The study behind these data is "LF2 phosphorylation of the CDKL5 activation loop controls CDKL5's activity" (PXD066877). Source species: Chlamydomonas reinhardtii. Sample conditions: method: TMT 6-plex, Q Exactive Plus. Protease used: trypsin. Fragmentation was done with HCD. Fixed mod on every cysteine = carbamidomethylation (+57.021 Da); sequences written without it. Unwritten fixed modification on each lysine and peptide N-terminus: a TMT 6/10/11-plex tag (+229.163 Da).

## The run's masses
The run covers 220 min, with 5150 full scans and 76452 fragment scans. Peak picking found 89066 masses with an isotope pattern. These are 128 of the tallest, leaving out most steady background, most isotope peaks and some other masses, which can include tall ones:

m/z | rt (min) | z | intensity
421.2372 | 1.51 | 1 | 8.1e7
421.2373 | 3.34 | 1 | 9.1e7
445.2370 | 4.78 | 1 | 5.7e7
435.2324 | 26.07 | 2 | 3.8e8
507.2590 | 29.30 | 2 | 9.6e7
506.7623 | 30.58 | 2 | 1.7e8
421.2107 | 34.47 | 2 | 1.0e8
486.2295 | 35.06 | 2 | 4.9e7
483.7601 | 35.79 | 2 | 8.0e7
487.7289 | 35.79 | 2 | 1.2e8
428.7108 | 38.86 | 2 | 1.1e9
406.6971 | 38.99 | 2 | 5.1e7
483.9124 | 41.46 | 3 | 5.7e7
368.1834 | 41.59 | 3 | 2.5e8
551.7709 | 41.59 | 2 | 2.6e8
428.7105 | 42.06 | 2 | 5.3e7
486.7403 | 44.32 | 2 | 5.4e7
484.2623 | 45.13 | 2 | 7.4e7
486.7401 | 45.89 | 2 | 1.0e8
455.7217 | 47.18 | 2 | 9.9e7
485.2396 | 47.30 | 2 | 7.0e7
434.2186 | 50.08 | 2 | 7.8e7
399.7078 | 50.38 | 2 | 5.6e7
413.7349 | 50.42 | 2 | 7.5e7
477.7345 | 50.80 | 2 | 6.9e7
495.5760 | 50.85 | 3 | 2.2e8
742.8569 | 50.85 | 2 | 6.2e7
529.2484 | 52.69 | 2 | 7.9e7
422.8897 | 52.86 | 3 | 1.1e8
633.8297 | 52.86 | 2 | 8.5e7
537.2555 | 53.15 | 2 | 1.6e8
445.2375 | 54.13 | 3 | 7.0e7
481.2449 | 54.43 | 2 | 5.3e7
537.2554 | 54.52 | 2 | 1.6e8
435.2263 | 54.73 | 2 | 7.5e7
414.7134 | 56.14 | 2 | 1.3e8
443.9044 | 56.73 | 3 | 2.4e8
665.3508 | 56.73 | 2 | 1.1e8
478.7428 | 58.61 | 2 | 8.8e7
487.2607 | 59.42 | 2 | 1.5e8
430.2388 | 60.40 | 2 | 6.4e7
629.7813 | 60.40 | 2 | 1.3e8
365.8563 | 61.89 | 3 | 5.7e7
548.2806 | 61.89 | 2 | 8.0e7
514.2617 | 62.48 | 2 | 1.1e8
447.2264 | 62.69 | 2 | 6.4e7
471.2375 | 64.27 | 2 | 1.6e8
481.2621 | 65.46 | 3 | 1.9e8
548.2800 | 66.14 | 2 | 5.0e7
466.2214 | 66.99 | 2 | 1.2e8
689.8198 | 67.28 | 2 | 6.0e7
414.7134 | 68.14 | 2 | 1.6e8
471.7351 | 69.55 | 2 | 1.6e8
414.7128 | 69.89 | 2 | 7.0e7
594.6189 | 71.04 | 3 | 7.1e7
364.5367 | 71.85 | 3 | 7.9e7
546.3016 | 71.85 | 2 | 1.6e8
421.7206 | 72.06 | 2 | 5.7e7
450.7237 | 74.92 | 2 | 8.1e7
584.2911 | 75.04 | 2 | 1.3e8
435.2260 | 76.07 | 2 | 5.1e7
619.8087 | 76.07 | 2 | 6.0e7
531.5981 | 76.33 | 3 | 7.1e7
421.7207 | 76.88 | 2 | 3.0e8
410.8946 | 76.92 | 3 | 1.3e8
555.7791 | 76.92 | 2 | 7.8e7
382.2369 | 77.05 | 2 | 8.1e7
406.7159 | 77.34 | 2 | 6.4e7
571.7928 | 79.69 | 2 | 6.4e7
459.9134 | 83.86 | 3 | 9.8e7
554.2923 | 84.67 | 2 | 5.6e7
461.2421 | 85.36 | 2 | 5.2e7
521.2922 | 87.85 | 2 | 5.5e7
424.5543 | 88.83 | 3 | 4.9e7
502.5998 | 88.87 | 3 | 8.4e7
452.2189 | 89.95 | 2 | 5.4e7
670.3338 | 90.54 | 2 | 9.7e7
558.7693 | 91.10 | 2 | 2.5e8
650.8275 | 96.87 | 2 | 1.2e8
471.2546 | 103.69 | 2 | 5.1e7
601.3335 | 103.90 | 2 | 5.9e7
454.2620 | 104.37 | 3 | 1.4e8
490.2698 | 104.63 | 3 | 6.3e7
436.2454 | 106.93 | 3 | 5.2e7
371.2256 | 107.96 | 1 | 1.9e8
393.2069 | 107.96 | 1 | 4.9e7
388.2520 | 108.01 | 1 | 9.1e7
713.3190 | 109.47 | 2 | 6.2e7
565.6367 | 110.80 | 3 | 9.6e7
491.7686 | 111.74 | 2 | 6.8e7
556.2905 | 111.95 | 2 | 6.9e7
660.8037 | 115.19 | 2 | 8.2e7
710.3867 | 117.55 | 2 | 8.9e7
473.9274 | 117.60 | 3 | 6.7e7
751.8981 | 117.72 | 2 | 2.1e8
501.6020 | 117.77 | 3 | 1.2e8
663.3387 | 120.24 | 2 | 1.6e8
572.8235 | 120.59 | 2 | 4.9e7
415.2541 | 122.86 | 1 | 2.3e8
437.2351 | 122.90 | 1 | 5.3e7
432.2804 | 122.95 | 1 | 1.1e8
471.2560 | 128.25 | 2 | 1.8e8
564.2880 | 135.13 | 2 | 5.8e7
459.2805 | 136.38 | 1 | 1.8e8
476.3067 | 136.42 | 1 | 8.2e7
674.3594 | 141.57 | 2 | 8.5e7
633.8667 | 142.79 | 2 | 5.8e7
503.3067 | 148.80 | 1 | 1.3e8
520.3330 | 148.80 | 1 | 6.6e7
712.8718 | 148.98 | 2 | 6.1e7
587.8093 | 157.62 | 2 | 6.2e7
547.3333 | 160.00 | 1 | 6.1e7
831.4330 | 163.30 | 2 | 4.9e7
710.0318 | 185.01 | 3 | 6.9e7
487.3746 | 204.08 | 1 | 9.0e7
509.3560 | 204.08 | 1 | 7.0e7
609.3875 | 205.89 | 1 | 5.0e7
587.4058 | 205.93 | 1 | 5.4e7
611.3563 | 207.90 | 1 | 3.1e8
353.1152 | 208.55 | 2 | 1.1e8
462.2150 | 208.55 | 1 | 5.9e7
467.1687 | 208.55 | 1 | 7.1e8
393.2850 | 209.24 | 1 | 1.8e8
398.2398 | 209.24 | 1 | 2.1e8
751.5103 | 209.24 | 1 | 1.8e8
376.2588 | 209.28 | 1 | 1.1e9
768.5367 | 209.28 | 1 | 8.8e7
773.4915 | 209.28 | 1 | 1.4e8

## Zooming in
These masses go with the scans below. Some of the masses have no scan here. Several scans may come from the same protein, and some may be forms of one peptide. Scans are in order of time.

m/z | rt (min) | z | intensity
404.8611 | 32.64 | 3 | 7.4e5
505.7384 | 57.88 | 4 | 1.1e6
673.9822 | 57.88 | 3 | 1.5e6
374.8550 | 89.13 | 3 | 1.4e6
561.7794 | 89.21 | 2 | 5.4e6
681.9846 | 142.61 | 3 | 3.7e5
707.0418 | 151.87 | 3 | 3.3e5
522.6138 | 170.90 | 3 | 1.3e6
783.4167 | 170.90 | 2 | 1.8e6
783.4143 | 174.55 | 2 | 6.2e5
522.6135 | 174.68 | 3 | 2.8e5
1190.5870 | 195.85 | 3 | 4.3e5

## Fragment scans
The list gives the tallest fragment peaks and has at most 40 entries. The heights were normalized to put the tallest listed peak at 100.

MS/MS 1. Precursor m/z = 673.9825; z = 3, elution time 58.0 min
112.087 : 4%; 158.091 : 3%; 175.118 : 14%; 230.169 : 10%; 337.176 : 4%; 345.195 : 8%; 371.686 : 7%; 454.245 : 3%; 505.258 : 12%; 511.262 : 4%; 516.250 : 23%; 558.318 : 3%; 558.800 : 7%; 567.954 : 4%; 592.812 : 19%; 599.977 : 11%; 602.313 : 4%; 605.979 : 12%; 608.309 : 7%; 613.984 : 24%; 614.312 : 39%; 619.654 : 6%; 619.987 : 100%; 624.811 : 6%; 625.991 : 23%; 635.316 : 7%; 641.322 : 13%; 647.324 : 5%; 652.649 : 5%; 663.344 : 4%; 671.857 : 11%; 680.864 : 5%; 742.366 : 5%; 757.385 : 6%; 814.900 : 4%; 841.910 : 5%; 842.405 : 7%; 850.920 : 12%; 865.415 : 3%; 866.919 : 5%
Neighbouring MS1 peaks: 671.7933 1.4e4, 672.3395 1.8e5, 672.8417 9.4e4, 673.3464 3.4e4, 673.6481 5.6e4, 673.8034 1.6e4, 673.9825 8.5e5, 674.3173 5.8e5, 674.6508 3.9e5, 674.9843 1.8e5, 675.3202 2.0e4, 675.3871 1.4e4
Peak identities:
516.250: y6-CH4SO
175.118: y1
641.322: p-H3PO4+++
671.857: b9-H3PO4++
230.169: whole tag
345.195: b1
371.686: b5-H3PO4++
652.649: p-CH4SO+++
742.366: b5-H3PO4
112.087: R-NH3 immonium
337.176: b4++
558.318: b3
158.091: y1-NH3
Sequences that fit:
  DGRDS[+79.9663]GAKDSGGGM[+15.9949]R (prob. 95%)
From: Ion transport domain-containing protein (CHLRE_02g112200v5, A0A2K3E314)

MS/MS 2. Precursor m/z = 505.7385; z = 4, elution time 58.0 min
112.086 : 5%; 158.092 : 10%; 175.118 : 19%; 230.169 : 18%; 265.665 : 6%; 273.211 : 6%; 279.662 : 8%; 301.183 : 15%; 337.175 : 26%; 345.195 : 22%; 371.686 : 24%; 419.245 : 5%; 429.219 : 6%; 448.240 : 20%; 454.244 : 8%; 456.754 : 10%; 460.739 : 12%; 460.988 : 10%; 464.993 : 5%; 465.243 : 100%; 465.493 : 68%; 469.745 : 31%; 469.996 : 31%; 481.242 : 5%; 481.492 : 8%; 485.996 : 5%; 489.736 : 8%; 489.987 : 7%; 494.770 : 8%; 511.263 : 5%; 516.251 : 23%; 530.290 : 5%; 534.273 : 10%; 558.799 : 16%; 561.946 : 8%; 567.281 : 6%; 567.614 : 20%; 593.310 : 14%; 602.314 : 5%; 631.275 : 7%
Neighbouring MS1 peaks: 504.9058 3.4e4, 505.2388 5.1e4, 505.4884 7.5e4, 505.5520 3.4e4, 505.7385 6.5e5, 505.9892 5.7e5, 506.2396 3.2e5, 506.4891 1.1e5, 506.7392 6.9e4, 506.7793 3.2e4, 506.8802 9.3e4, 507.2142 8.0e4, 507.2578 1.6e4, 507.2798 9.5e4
The same neutral mass as scan 1, at another charge and at about the same time. The peaks in common include scan 1's b1, b4++ and y1.
Peak identities:
337.175: b4++
371.686: b5-H3PO4++
516.251: y6-CH4SO
345.195: b1
175.118: y1
230.169: whole tag
158.092: y1-NH3
279.662: b3++
481.492: p-H3PO4++++ 13C
489.736: p-CH4SO++++
489.987: p-CH4SO++++ 13C
429.219: y5-CH4SO
481.242: p-H3PO4++++
112.086: R-NH3 immonium
Sequences that fit:
  DGRDS[+79.9663]GAKDSGGGM[+15.9949]R (prob. 65%)
  DGRDSGAKDS[+79.9663]GGGM[+15.9949]R (prob. 25%)
From: Ion transport domain-containing protein (CHLRE_02g112200v5, A0A2K3E314)

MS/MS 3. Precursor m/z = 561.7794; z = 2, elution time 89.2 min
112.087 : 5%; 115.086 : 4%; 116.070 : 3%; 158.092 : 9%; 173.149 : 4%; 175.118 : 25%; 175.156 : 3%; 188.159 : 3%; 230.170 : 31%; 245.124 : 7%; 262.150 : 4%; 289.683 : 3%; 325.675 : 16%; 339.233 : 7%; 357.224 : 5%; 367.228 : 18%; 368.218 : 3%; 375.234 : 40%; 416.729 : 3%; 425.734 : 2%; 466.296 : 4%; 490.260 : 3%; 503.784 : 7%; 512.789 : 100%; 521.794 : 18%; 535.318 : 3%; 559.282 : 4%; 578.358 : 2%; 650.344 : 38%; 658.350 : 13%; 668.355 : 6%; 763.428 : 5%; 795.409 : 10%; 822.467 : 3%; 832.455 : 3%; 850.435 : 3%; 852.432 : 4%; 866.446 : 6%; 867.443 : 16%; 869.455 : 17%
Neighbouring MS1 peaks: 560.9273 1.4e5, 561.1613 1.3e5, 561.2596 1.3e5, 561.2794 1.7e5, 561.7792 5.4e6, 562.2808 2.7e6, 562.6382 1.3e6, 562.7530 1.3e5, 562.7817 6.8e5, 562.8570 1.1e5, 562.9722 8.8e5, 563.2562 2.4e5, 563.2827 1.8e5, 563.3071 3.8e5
Peak identities:
512.789: p-H3PO4++
375.234: y3
650.344: b4-H3PO4
230.170: whole tag
175.118: y1
367.228: b1
325.675: b4-H3PO4++
658.350: y6-H3PO4
158.092: y1-NH3
245.124: y2-NH3
339.233: a1
763.428: b5-H3PO4
112.087: R-NH3 immonium
357.224: y3-H2O
466.296: b2
559.282: y5-H3PO4
262.150: y2
490.260: y4
535.318: b3-H3PO4
425.734: b6-H3PO4++
Sequences that fit:
  HVS[+79.9663]DLSR (prob. 99%)
From: Ion transport domain-containing protein (CHLRE_02g112200v5, A0A2K3E314)

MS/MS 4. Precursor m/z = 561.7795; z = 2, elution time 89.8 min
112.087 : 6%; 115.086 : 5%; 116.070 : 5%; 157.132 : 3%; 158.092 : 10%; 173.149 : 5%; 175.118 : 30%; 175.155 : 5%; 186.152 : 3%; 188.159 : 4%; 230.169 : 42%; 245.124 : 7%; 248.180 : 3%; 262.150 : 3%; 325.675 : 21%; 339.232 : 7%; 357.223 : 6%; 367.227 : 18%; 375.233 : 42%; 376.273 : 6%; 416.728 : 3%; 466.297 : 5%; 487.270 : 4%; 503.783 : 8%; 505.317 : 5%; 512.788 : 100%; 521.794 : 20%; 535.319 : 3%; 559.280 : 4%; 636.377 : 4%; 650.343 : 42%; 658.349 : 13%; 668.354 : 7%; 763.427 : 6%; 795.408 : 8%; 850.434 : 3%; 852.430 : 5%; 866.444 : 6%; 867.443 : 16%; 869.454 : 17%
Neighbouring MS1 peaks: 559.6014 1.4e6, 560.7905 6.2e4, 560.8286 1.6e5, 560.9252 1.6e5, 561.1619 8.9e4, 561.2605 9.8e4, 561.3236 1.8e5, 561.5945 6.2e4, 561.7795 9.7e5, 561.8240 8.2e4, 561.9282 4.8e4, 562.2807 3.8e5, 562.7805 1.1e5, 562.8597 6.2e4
Same precursor as scan 3. Recurring here: scan 3's b1, b2, y1, y2 and y3.
Peak identities:
512.788: p-H3PO4++
375.233: y3
230.169: whole tag
650.343: b4-H3PO4
175.118: y1
325.675: b4-H3PO4++
367.227: b1
658.349: y6-H3PO4
158.092: y1-NH3
339.232: a1
245.124: y2-NH3
763.427: b5-H3PO4
357.223: y3-H2O
112.087: R-NH3 immonium
466.297: b2
559.280: y5-H3PO4
262.150: y2
535.319: b3-H3PO4
Sequences that fit:
  HVS[+79.9663]DLSR (prob. 98%)
From: Ion transport domain-containing protein (CHLRE_02g112200v5, A0A2K3E314)

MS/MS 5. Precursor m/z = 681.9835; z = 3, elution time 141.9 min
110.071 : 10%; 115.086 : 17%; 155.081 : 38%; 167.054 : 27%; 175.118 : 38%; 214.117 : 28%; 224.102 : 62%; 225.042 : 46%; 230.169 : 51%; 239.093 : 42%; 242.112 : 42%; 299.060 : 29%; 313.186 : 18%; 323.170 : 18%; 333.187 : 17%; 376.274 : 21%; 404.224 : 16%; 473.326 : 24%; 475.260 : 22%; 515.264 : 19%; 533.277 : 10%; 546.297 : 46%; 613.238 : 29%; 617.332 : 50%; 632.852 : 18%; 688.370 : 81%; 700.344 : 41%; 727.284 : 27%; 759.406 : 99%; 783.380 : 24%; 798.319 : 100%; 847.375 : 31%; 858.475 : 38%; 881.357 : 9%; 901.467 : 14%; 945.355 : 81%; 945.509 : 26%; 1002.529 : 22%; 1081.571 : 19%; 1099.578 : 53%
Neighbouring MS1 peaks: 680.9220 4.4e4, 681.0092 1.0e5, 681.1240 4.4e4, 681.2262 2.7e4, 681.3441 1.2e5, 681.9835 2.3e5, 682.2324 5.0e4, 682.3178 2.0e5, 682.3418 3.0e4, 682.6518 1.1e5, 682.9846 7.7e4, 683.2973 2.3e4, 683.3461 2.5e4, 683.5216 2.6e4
Peak identities:
798.319: b6
759.406: y9
688.370: y8
945.355: b7
224.102: int(PGS-H2O)
1099.578: y13
230.169: whole tag
617.332: y7
546.297: y6
242.112: int(PGS)
700.344: b6-H3PO4
175.118: y1
155.081: int(PG)
858.475: y10
847.375: b7-H3PO4
613.238: b3
214.117: int(AAA)
727.284: b5
945.509: y11
1002.529: y12
475.260: y5
515.264: b3-H3PO4
1081.571: y13-H2O
313.186: int(VAAA)
333.187: y3
404.224: y4
881.357: b7-CH4SO
Sequences that fit:
  T[+79.9663]SN[+0.9840]GGAM[+15.9949]PGSVAAAAAAGTR (prob. 90%)
From: Ion transport domain-containing protein (CHLRE_02g112200v5, A0A2K3E314)

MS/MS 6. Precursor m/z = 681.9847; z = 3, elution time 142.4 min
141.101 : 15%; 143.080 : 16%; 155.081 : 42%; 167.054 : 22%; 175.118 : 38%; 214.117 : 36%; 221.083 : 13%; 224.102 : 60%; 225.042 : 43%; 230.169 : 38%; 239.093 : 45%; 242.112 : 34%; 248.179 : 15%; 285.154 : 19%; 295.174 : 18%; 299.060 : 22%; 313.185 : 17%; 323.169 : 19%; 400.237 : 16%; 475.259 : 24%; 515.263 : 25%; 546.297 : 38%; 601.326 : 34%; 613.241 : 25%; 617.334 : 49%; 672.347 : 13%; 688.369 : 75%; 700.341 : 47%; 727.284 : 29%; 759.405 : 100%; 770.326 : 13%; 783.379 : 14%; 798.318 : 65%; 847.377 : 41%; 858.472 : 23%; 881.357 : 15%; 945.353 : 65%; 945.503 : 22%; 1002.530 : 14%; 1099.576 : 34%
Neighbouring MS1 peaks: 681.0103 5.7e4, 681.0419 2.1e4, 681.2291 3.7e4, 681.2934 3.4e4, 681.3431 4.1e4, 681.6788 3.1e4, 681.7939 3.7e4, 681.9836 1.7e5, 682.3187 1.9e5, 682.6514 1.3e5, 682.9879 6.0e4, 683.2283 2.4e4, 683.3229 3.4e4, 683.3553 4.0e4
Same precursor as scan 5. The peaks in common include that scan's y6, y7, y8, y9, y10, y11, y12 and y13.
Peak identities:
759.405: y9
688.369: y8
798.318: b6
945.353: b7
224.102: int(PGS-H2O)
617.334: y7
700.341: b6-H3PO4
155.081: int(PG)
847.377: b7-H3PO4
546.297: y6
175.118: y1
230.169: whole tag
214.117: int(AAA)
242.112: int(PGS)
1099.576: y13
727.284: b5
613.241: b3
515.263: b3-H3PO4
475.259: y5
858.472: y10
945.503: y11
285.154: int(AAAA)
313.185: int(VAAA)
400.237: b2-H3PO4
143.080: int(AA)
881.357: b7-CH4SO
1002.530: y12
770.326: a6
Sequences that fit:
  T[+79.9663]SN[+0.9840]GGAM[+15.9949]PGSVAAAAAAGTR (prob. 90%)
From: Ion transport domain-containing protein (CHLRE_02g112200v5, A0A2K3E314)

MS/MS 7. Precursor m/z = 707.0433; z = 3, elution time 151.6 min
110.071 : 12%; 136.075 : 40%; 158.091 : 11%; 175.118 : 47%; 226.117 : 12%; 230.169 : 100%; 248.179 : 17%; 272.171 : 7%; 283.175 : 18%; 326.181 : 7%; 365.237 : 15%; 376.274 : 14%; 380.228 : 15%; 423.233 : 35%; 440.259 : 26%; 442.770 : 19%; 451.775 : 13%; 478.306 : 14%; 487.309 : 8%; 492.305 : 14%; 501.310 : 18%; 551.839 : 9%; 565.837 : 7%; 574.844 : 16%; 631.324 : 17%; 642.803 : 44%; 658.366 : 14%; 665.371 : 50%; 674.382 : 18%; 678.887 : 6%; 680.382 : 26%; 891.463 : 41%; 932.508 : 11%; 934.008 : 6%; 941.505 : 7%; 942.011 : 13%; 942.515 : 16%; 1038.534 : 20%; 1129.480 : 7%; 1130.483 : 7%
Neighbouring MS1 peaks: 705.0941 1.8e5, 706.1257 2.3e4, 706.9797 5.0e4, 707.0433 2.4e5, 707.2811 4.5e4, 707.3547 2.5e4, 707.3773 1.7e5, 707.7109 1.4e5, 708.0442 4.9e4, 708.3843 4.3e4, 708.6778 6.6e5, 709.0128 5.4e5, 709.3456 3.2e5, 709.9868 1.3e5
Peak identities:
230.169: whole tag
665.371: y6
175.118: y1
891.463: y8
423.233: y4-NH3
440.259: y4
1038.534: y9
442.770: b5-H3PO4++
674.382: p-H3PO4+++
492.305: b6-H3PO4++
158.091: y1-NH3
326.181: y3-NH3
565.837: b7-H3PO4++
678.887: b9-H3PO4++
Sequences that fit:
  GGS[+79.9663]NKVFPEPQPPAR (prob. 90%)
From: Ion transport domain-containing protein (CHLRE_02g112200v5, A0A2K3E314)

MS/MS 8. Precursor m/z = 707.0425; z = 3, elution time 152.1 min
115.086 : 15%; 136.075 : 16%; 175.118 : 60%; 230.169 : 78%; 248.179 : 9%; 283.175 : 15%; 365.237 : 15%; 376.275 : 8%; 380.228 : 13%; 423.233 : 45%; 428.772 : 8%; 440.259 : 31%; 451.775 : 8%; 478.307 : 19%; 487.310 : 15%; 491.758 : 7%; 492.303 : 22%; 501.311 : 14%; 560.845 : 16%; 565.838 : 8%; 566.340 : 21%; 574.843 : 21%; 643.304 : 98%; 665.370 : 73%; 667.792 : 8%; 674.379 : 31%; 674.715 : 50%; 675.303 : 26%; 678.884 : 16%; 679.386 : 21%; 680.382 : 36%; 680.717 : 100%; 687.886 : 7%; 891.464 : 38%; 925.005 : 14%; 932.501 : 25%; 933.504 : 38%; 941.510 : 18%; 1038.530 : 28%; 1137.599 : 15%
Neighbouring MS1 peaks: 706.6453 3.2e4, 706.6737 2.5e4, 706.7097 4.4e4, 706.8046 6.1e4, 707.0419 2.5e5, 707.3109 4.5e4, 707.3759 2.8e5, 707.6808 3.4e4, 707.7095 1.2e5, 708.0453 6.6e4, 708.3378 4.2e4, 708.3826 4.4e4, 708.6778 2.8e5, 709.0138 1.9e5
Same precursor as scan 7 and at about the same time. Shared peaks include that scan's y1, y4, y6, y8 and y9.
Peak identities:
230.169: whole tag
665.370: y6
175.118: y1
674.715: p-H3PO4+++ 13C
423.233: y4-NH3
891.464: y8
440.259: y4
674.379: p-H3PO4+++
1038.530: y9
492.303: b6-H3PO4++
679.386: b9-H3PO4++ 13C
678.884: b9-H3PO4++
1137.599: y10
565.838: b7-H3PO4++
491.758: b5++
Sequences that fit:
  GGS[+79.9663]NKVFPEPQPPAR (prob. 90%)
From: Ion transport domain-containing protein (CHLRE_02g112200v5, A0A2K3E314)

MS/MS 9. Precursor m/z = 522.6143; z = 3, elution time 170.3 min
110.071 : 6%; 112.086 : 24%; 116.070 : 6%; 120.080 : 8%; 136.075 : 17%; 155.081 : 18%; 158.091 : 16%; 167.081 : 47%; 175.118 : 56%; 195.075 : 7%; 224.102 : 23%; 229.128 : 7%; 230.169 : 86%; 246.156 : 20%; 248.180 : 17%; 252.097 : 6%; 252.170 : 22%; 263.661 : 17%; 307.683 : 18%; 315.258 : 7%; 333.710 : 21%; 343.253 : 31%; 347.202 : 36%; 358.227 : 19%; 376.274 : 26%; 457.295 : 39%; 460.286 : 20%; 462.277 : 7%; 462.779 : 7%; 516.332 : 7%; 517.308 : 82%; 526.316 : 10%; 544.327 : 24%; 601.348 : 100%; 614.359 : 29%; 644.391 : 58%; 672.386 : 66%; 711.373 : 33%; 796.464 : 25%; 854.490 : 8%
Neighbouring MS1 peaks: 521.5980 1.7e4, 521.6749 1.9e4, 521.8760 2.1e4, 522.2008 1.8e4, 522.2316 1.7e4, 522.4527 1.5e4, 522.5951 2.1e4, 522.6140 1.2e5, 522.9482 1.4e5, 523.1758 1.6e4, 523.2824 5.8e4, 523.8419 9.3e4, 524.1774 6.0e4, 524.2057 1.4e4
Peak identities:
601.348: b4
230.169: whole tag
517.308: y5
672.386: b5
644.391: a5
175.118: y1
457.295: b2
347.202: y3
343.253: b1
614.359: y6
796.464: y8-H3PO4
112.086: R-NH3 immonium
544.327: b3
460.286: y4
246.156: y2
307.683: y6++
155.081: int(PG)
158.091: y1-NH3
526.316: b3-H2O
854.490: b7-H3PO4
516.332: a3
315.258: a1
229.128: y2-NH3
Sequences that fit:
  LNSGALS[+79.9663]PGITAR (prob. 99%)
From: Ion transport domain-containing protein (CHLRE_02g112200v5, A0A2K3E314)

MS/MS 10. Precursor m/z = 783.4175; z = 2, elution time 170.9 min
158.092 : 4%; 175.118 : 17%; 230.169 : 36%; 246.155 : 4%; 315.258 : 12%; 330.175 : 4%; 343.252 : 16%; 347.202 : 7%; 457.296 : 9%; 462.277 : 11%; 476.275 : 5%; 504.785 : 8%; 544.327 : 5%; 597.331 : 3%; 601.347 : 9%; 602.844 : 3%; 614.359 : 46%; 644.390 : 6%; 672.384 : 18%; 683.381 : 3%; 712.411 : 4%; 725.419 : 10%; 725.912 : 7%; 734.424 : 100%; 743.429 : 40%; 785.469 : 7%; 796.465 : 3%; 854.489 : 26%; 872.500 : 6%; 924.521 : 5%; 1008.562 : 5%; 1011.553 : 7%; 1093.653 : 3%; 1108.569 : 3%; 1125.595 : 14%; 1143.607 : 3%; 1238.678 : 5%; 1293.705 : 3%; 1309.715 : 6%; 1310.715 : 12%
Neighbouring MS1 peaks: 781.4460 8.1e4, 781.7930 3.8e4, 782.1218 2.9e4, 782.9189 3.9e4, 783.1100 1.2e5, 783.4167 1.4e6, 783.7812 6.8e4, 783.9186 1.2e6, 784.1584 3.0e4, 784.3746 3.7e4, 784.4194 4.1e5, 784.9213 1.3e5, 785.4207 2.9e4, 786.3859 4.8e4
The same neutral mass as scan 9, in a different charge state. Shared peaks include scan 9's b2, b3, b4, b5, y1, y2, y3 and y6.
Peak identities:
734.424: p-H3PO4++
614.359: y6
230.169: whole tag
854.489: b7-H3PO4
672.384: b5
175.118: y1
343.252: b1
1125.595: y12-H3PO4
315.258: a1
457.296: b2
601.347: b4
347.202: y3
785.469: b6
1011.553: y11-H3PO4
644.390: a5
1008.562: b9-H3PO4
924.521: y10-H3PO4
544.327: b3
158.092: y1-NH3
330.175: y3-NH3
246.155: y2
796.465: y8-H3PO4
597.331: y6-NH3
683.381: y7-H3PO4
Sequences that fit:
  LNSGALS[+79.9663]PGITAR (prob. 99%)
From: Ion transport domain-containing protein (CHLRE_02g112200v5, A0A2K3E314)

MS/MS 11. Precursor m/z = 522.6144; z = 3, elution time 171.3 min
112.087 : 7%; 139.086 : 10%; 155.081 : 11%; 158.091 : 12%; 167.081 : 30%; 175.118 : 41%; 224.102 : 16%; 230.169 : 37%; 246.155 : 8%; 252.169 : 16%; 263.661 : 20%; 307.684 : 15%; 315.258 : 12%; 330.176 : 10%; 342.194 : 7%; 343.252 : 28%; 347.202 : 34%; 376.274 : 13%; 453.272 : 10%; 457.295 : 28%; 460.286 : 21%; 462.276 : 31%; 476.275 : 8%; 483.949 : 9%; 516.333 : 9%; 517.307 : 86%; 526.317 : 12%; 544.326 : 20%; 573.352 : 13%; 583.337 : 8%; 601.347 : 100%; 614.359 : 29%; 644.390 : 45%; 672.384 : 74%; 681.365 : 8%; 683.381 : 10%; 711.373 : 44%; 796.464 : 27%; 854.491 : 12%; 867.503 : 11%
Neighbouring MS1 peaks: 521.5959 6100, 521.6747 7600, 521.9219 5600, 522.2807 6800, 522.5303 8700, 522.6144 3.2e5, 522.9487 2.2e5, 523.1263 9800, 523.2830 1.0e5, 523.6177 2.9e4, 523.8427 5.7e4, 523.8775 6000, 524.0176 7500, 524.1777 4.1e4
The same precursor as scan 9. Shared peaks include that scan's b5, y1, y2, y3, y4, y5, y6 and y6++.
Peak identities:
601.347: b4
517.307: y5
672.384: b5
644.390: a5
175.118: y1
230.169: whole tag
347.202: y3
614.359: y6
457.295: b2
343.252: b1
796.464: y8-H3PO4
460.286: y4
544.326: b3
307.684: y6++
573.352: a4
854.491: b7-H3PO4
315.258: a1
526.317: b3-H2O
158.091: y1-NH3
867.503: y9-H3PO4
155.081: int(PG)
683.381: y7-H3PO4
330.176: y3-NH3
516.333: a3
246.155: y2
583.337: b4-H2O
342.194: y7-H3PO4++
112.087: R-NH3 immonium
Sequences that fit:
  LNSGALS[+79.9663]PGITAR (prob. 99%)
From: Ion transport domain-containing protein (CHLRE_02g112200v5, A0A2K3E314)

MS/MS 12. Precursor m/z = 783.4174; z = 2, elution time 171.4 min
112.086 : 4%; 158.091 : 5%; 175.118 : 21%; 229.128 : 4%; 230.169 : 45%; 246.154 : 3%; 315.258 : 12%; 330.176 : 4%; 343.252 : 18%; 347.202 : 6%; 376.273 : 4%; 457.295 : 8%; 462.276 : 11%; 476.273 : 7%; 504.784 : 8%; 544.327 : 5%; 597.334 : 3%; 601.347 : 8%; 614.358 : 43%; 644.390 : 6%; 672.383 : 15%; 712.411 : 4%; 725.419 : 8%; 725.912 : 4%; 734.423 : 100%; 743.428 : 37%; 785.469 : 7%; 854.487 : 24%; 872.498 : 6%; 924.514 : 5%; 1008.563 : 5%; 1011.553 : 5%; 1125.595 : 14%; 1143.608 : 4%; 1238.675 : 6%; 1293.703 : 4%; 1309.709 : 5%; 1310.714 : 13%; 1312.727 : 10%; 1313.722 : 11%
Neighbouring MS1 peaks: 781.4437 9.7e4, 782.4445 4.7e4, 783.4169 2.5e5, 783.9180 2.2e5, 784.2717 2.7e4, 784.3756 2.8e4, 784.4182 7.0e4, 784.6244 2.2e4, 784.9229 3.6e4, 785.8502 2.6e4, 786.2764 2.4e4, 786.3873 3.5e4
Same precursor as scan 10. Recurring here: scan 10's b3, b4, b5, b6, y1, y2, y3 and y6.
Peak identities:
734.423: p-H3PO4++
230.169: whole tag
614.358: y6
854.487: b7-H3PO4
175.118: y1
343.252: b1
672.383: b5
1125.595: y12-H3PO4
315.258: a1
457.295: b2
601.347: b4
785.469: b6
347.202: y3
644.390: a5
544.327: b3
1011.553: y11-H3PO4
924.514: y10-H3PO4
1008.563: b9-H3PO4
158.091: y1-NH3
330.176: y3-NH3
112.086: R-NH3 immonium
229.128: y2-NH3
246.154: y2
597.334: y6-NH3
Sequences that fit:
  LNSGALS[+79.9663]PGITAR (prob. 99%)
From: Ion transport domain-containing protein (CHLRE_02g112200v5, A0A2K3E314)

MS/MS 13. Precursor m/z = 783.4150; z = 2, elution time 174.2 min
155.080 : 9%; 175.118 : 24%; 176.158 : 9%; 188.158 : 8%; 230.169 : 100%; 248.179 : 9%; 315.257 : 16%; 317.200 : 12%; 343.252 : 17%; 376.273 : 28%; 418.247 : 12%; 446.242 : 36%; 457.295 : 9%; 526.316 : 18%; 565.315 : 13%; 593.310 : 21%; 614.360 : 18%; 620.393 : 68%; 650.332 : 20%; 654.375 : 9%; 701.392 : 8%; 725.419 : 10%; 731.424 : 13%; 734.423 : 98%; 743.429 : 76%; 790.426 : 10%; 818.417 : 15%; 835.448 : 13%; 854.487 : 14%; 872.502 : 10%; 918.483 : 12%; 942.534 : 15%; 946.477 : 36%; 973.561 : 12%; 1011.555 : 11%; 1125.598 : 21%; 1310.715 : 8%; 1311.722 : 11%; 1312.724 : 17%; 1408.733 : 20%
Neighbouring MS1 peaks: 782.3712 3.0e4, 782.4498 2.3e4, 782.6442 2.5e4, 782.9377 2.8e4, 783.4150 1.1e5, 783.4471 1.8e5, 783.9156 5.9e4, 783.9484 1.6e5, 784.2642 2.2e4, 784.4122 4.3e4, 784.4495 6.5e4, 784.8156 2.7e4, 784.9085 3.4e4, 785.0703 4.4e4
The same precursor as scan 12, but 3 min later. A modification may sit on another residue here, which would move the fragments between the two sites. Recurring here: scan 12's b1, b2, y1 and y6.
Peak identities:
230.169: whole tag
734.423: p-H3PO4++
175.118: y1
1125.598: y12-H3PO4
526.316: b3-H3PO4
614.360: y6
343.252: b1
315.257: a1
942.534: y10
854.487: b7-H3PO4
1011.555: y11-H3PO4
654.375: b5-H3PO4
457.295: b2
701.392: y7
Sequences that fit:
  LNS[+79.9663]GALSPGITAR (prob. 99%)
From: Ion transport domain-containing protein (CHLRE_02g112200v5, A0A2K3E314)

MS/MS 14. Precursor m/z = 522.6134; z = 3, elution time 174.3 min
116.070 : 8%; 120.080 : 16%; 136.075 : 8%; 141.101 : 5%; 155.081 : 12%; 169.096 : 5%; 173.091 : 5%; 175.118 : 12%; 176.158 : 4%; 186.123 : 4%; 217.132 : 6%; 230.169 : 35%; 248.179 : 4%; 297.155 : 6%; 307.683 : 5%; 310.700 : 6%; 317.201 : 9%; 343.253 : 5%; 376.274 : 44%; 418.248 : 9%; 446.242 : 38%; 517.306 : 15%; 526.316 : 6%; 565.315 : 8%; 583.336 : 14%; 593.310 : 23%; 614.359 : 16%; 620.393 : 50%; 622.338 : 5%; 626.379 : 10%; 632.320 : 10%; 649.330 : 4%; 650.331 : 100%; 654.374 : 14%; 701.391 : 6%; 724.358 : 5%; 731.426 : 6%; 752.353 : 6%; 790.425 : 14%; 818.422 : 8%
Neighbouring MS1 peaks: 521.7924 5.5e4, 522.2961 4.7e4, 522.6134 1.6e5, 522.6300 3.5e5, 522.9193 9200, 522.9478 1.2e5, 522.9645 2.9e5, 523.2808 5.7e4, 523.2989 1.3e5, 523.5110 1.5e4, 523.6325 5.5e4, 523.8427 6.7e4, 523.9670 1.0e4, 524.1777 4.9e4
Same neutral mass as scan 12, at another charge, but 3 min later. A modification may sit on another residue here, which would move the fragments between the two sites. Recurring here: scan 12's b1, y1 and y6.
Peak identities:
230.169: whole tag
614.359: y6
517.306: y5
583.336: b4-H3PO4
654.374: b5-H3PO4
175.118: y1
752.353: b5
526.316: b3-H3PO4
701.391: y7
724.358: a5
343.253: b1
307.683: y6++
Sequences that fit:
  LNS[+79.9663]GALSPGITAR (prob. 99%)
From: Ion transport domain-containing protein (CHLRE_02g112200v5, A0A2K3E314)
Looks chimeric with: SEFGPAQPFK (3+), giving y1 376.274, b2 446.242, b3 593.310, y3 620.393, b4 650.331, b6 818.422

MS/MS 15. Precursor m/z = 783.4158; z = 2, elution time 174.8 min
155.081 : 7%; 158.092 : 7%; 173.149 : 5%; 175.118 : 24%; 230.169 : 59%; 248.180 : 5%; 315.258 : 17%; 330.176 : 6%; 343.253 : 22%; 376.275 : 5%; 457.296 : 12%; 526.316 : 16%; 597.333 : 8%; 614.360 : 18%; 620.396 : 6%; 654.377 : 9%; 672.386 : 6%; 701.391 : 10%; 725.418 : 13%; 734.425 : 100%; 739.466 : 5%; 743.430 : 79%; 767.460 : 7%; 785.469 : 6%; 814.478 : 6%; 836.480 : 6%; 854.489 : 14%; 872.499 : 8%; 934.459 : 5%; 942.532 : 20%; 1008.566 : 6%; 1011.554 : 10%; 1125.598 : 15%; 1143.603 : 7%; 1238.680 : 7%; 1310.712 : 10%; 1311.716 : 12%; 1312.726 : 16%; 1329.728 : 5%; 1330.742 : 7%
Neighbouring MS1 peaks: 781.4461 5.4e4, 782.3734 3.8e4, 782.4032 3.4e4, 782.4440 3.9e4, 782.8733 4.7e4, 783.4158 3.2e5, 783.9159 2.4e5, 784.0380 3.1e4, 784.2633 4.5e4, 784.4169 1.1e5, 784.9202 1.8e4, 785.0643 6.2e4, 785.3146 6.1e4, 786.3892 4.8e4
The same neutral mass as scan 14, at another charge and at about the same time. Shared peaks include scan 14's b1, y1, y6 and y7.
Peak identities:
734.425: p-H3PO4++
230.169: whole tag
175.118: y1
343.253: b1
942.532: y10
614.360: y6
315.258: a1
526.316: b3-H3PO4
1125.598: y12-H3PO4
854.489: b7-H3PO4
457.296: b2
1011.554: y11-H3PO4
701.391: y7
654.377: b5-H3PO4
597.333: y6-NH3
767.460: b6-H3PO4
155.081: int(PG)
158.092: y1-NH3
814.478: y8
330.176: y3-NH3
1008.566: b9-H3PO4
934.459: b7-H2O
Sequences that fit:
  LNS[+79.9663]GALSPGITAR (prob. 99%)
From: Ion transport domain-containing protein (CHLRE_02g112200v5, A0A2K3E314)

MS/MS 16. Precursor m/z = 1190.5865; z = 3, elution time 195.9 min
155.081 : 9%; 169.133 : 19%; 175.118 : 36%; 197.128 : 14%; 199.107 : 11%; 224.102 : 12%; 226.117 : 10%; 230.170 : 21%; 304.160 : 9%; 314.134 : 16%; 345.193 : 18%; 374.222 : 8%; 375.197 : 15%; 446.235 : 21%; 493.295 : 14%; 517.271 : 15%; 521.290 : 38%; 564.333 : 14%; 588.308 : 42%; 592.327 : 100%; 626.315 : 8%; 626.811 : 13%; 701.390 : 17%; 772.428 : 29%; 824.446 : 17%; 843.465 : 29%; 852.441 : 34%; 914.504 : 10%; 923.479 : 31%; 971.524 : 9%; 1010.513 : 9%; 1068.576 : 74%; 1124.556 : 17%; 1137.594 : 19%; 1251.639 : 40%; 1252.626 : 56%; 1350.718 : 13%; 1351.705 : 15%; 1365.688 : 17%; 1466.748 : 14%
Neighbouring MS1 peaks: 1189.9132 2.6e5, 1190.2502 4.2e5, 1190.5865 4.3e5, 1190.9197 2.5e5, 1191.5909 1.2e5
Peak identities:
592.327: b4
1068.576: y12
588.308: y6
1251.639: y14-H3PO4
521.290: b3
175.118: y1
852.441: b6
923.479: b7
843.465: y9
772.428: y8
230.170: whole tag
446.235: y4
169.133: int(PV-CO)
1137.594: y13-H3PO4
1365.688: b11
701.390: y7
1124.556: b9
824.446: a6
314.134: int(PTD)
375.197: y3
517.271: y5
1466.748: b12
564.333: a4
197.128: int(PV)
493.295: a3
1350.718: y15-H3PO4
199.107: int(TP)
226.117: int(PGA)
914.504: y10
971.524: y11
155.081: int(GP)
1010.513: b8
304.160: y2
374.222: b2
Sequences that fit:
  SGFAPYASNQITPTDSGPVVNS[+79.9663]PGAAAIAAAAER at M+2 (prob. 99%)
From: Ion transport domain-containing protein (CHLRE_02g112200v5, A0A2K3E314)

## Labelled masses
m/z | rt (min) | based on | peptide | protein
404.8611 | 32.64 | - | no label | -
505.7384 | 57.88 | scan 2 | DGRDS[+79.9663]GAKDSGGGM[+15.9949]R (site uncertain) | Ion transport domain-containing protein (A0A2K3E314)
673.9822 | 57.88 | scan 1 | DGRDS[+79.9663]GAKDSGGGM[+15.9949]R | Ion transport domain-containing protein (A0A2K3E314)
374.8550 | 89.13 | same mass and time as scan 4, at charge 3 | HVS[+79.9663]DLSR | Ion transport domain-containing protein (A0A2K3E314)
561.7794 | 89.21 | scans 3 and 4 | HVS[+79.9663]DLSR | Ion transport domain-containing protein (A0A2K3E314)
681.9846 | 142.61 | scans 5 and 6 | T[+79.9663]SN[+0.9840]GGAM[+15.9949]PGSVAAAAAAGTR | Ion transport domain-containing protein (A0A2K3E314)
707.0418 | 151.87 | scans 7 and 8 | GGS[+79.9663]NKVFPEPQPPAR | Ion transport domain-containing protein (A0A2K3E314)
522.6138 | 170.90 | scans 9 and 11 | LNSGALS[+79.9663]PGITAR | Ion transport domain-containing protein (A0A2K3E314)
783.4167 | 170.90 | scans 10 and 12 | LNSGALS[+79.9663]PGITAR | Ion transport domain-containing protein (A0A2K3E314)
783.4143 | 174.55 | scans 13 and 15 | LNS[+79.9663]GALSPGITAR | Ion transport domain-containing protein (A0A2K3E314)
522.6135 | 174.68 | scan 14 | LNS[+79.9663]GALSPGITAR | Ion transport domain-containing protein (A0A2K3E314)
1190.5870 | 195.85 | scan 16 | SGFAPYASNQITPTDSGPVVNS[+79.9663]PGAAAIAAAAER at M+2 | Ion transport domain-containing protein (A0A2K3E314)

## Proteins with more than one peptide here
- Scans 1, 2, 3, 4, 5, 6, 7, 8, 9, 10, 11, 12, 13, 14, 15 and 16: 6 peptides of Ion transport domain-containing protein (CHLRE_02g112200v5, A0A2K3E314). These scans cover residues 1514-1580, 1764-1770 and 1800-1829 of its 2986 residues.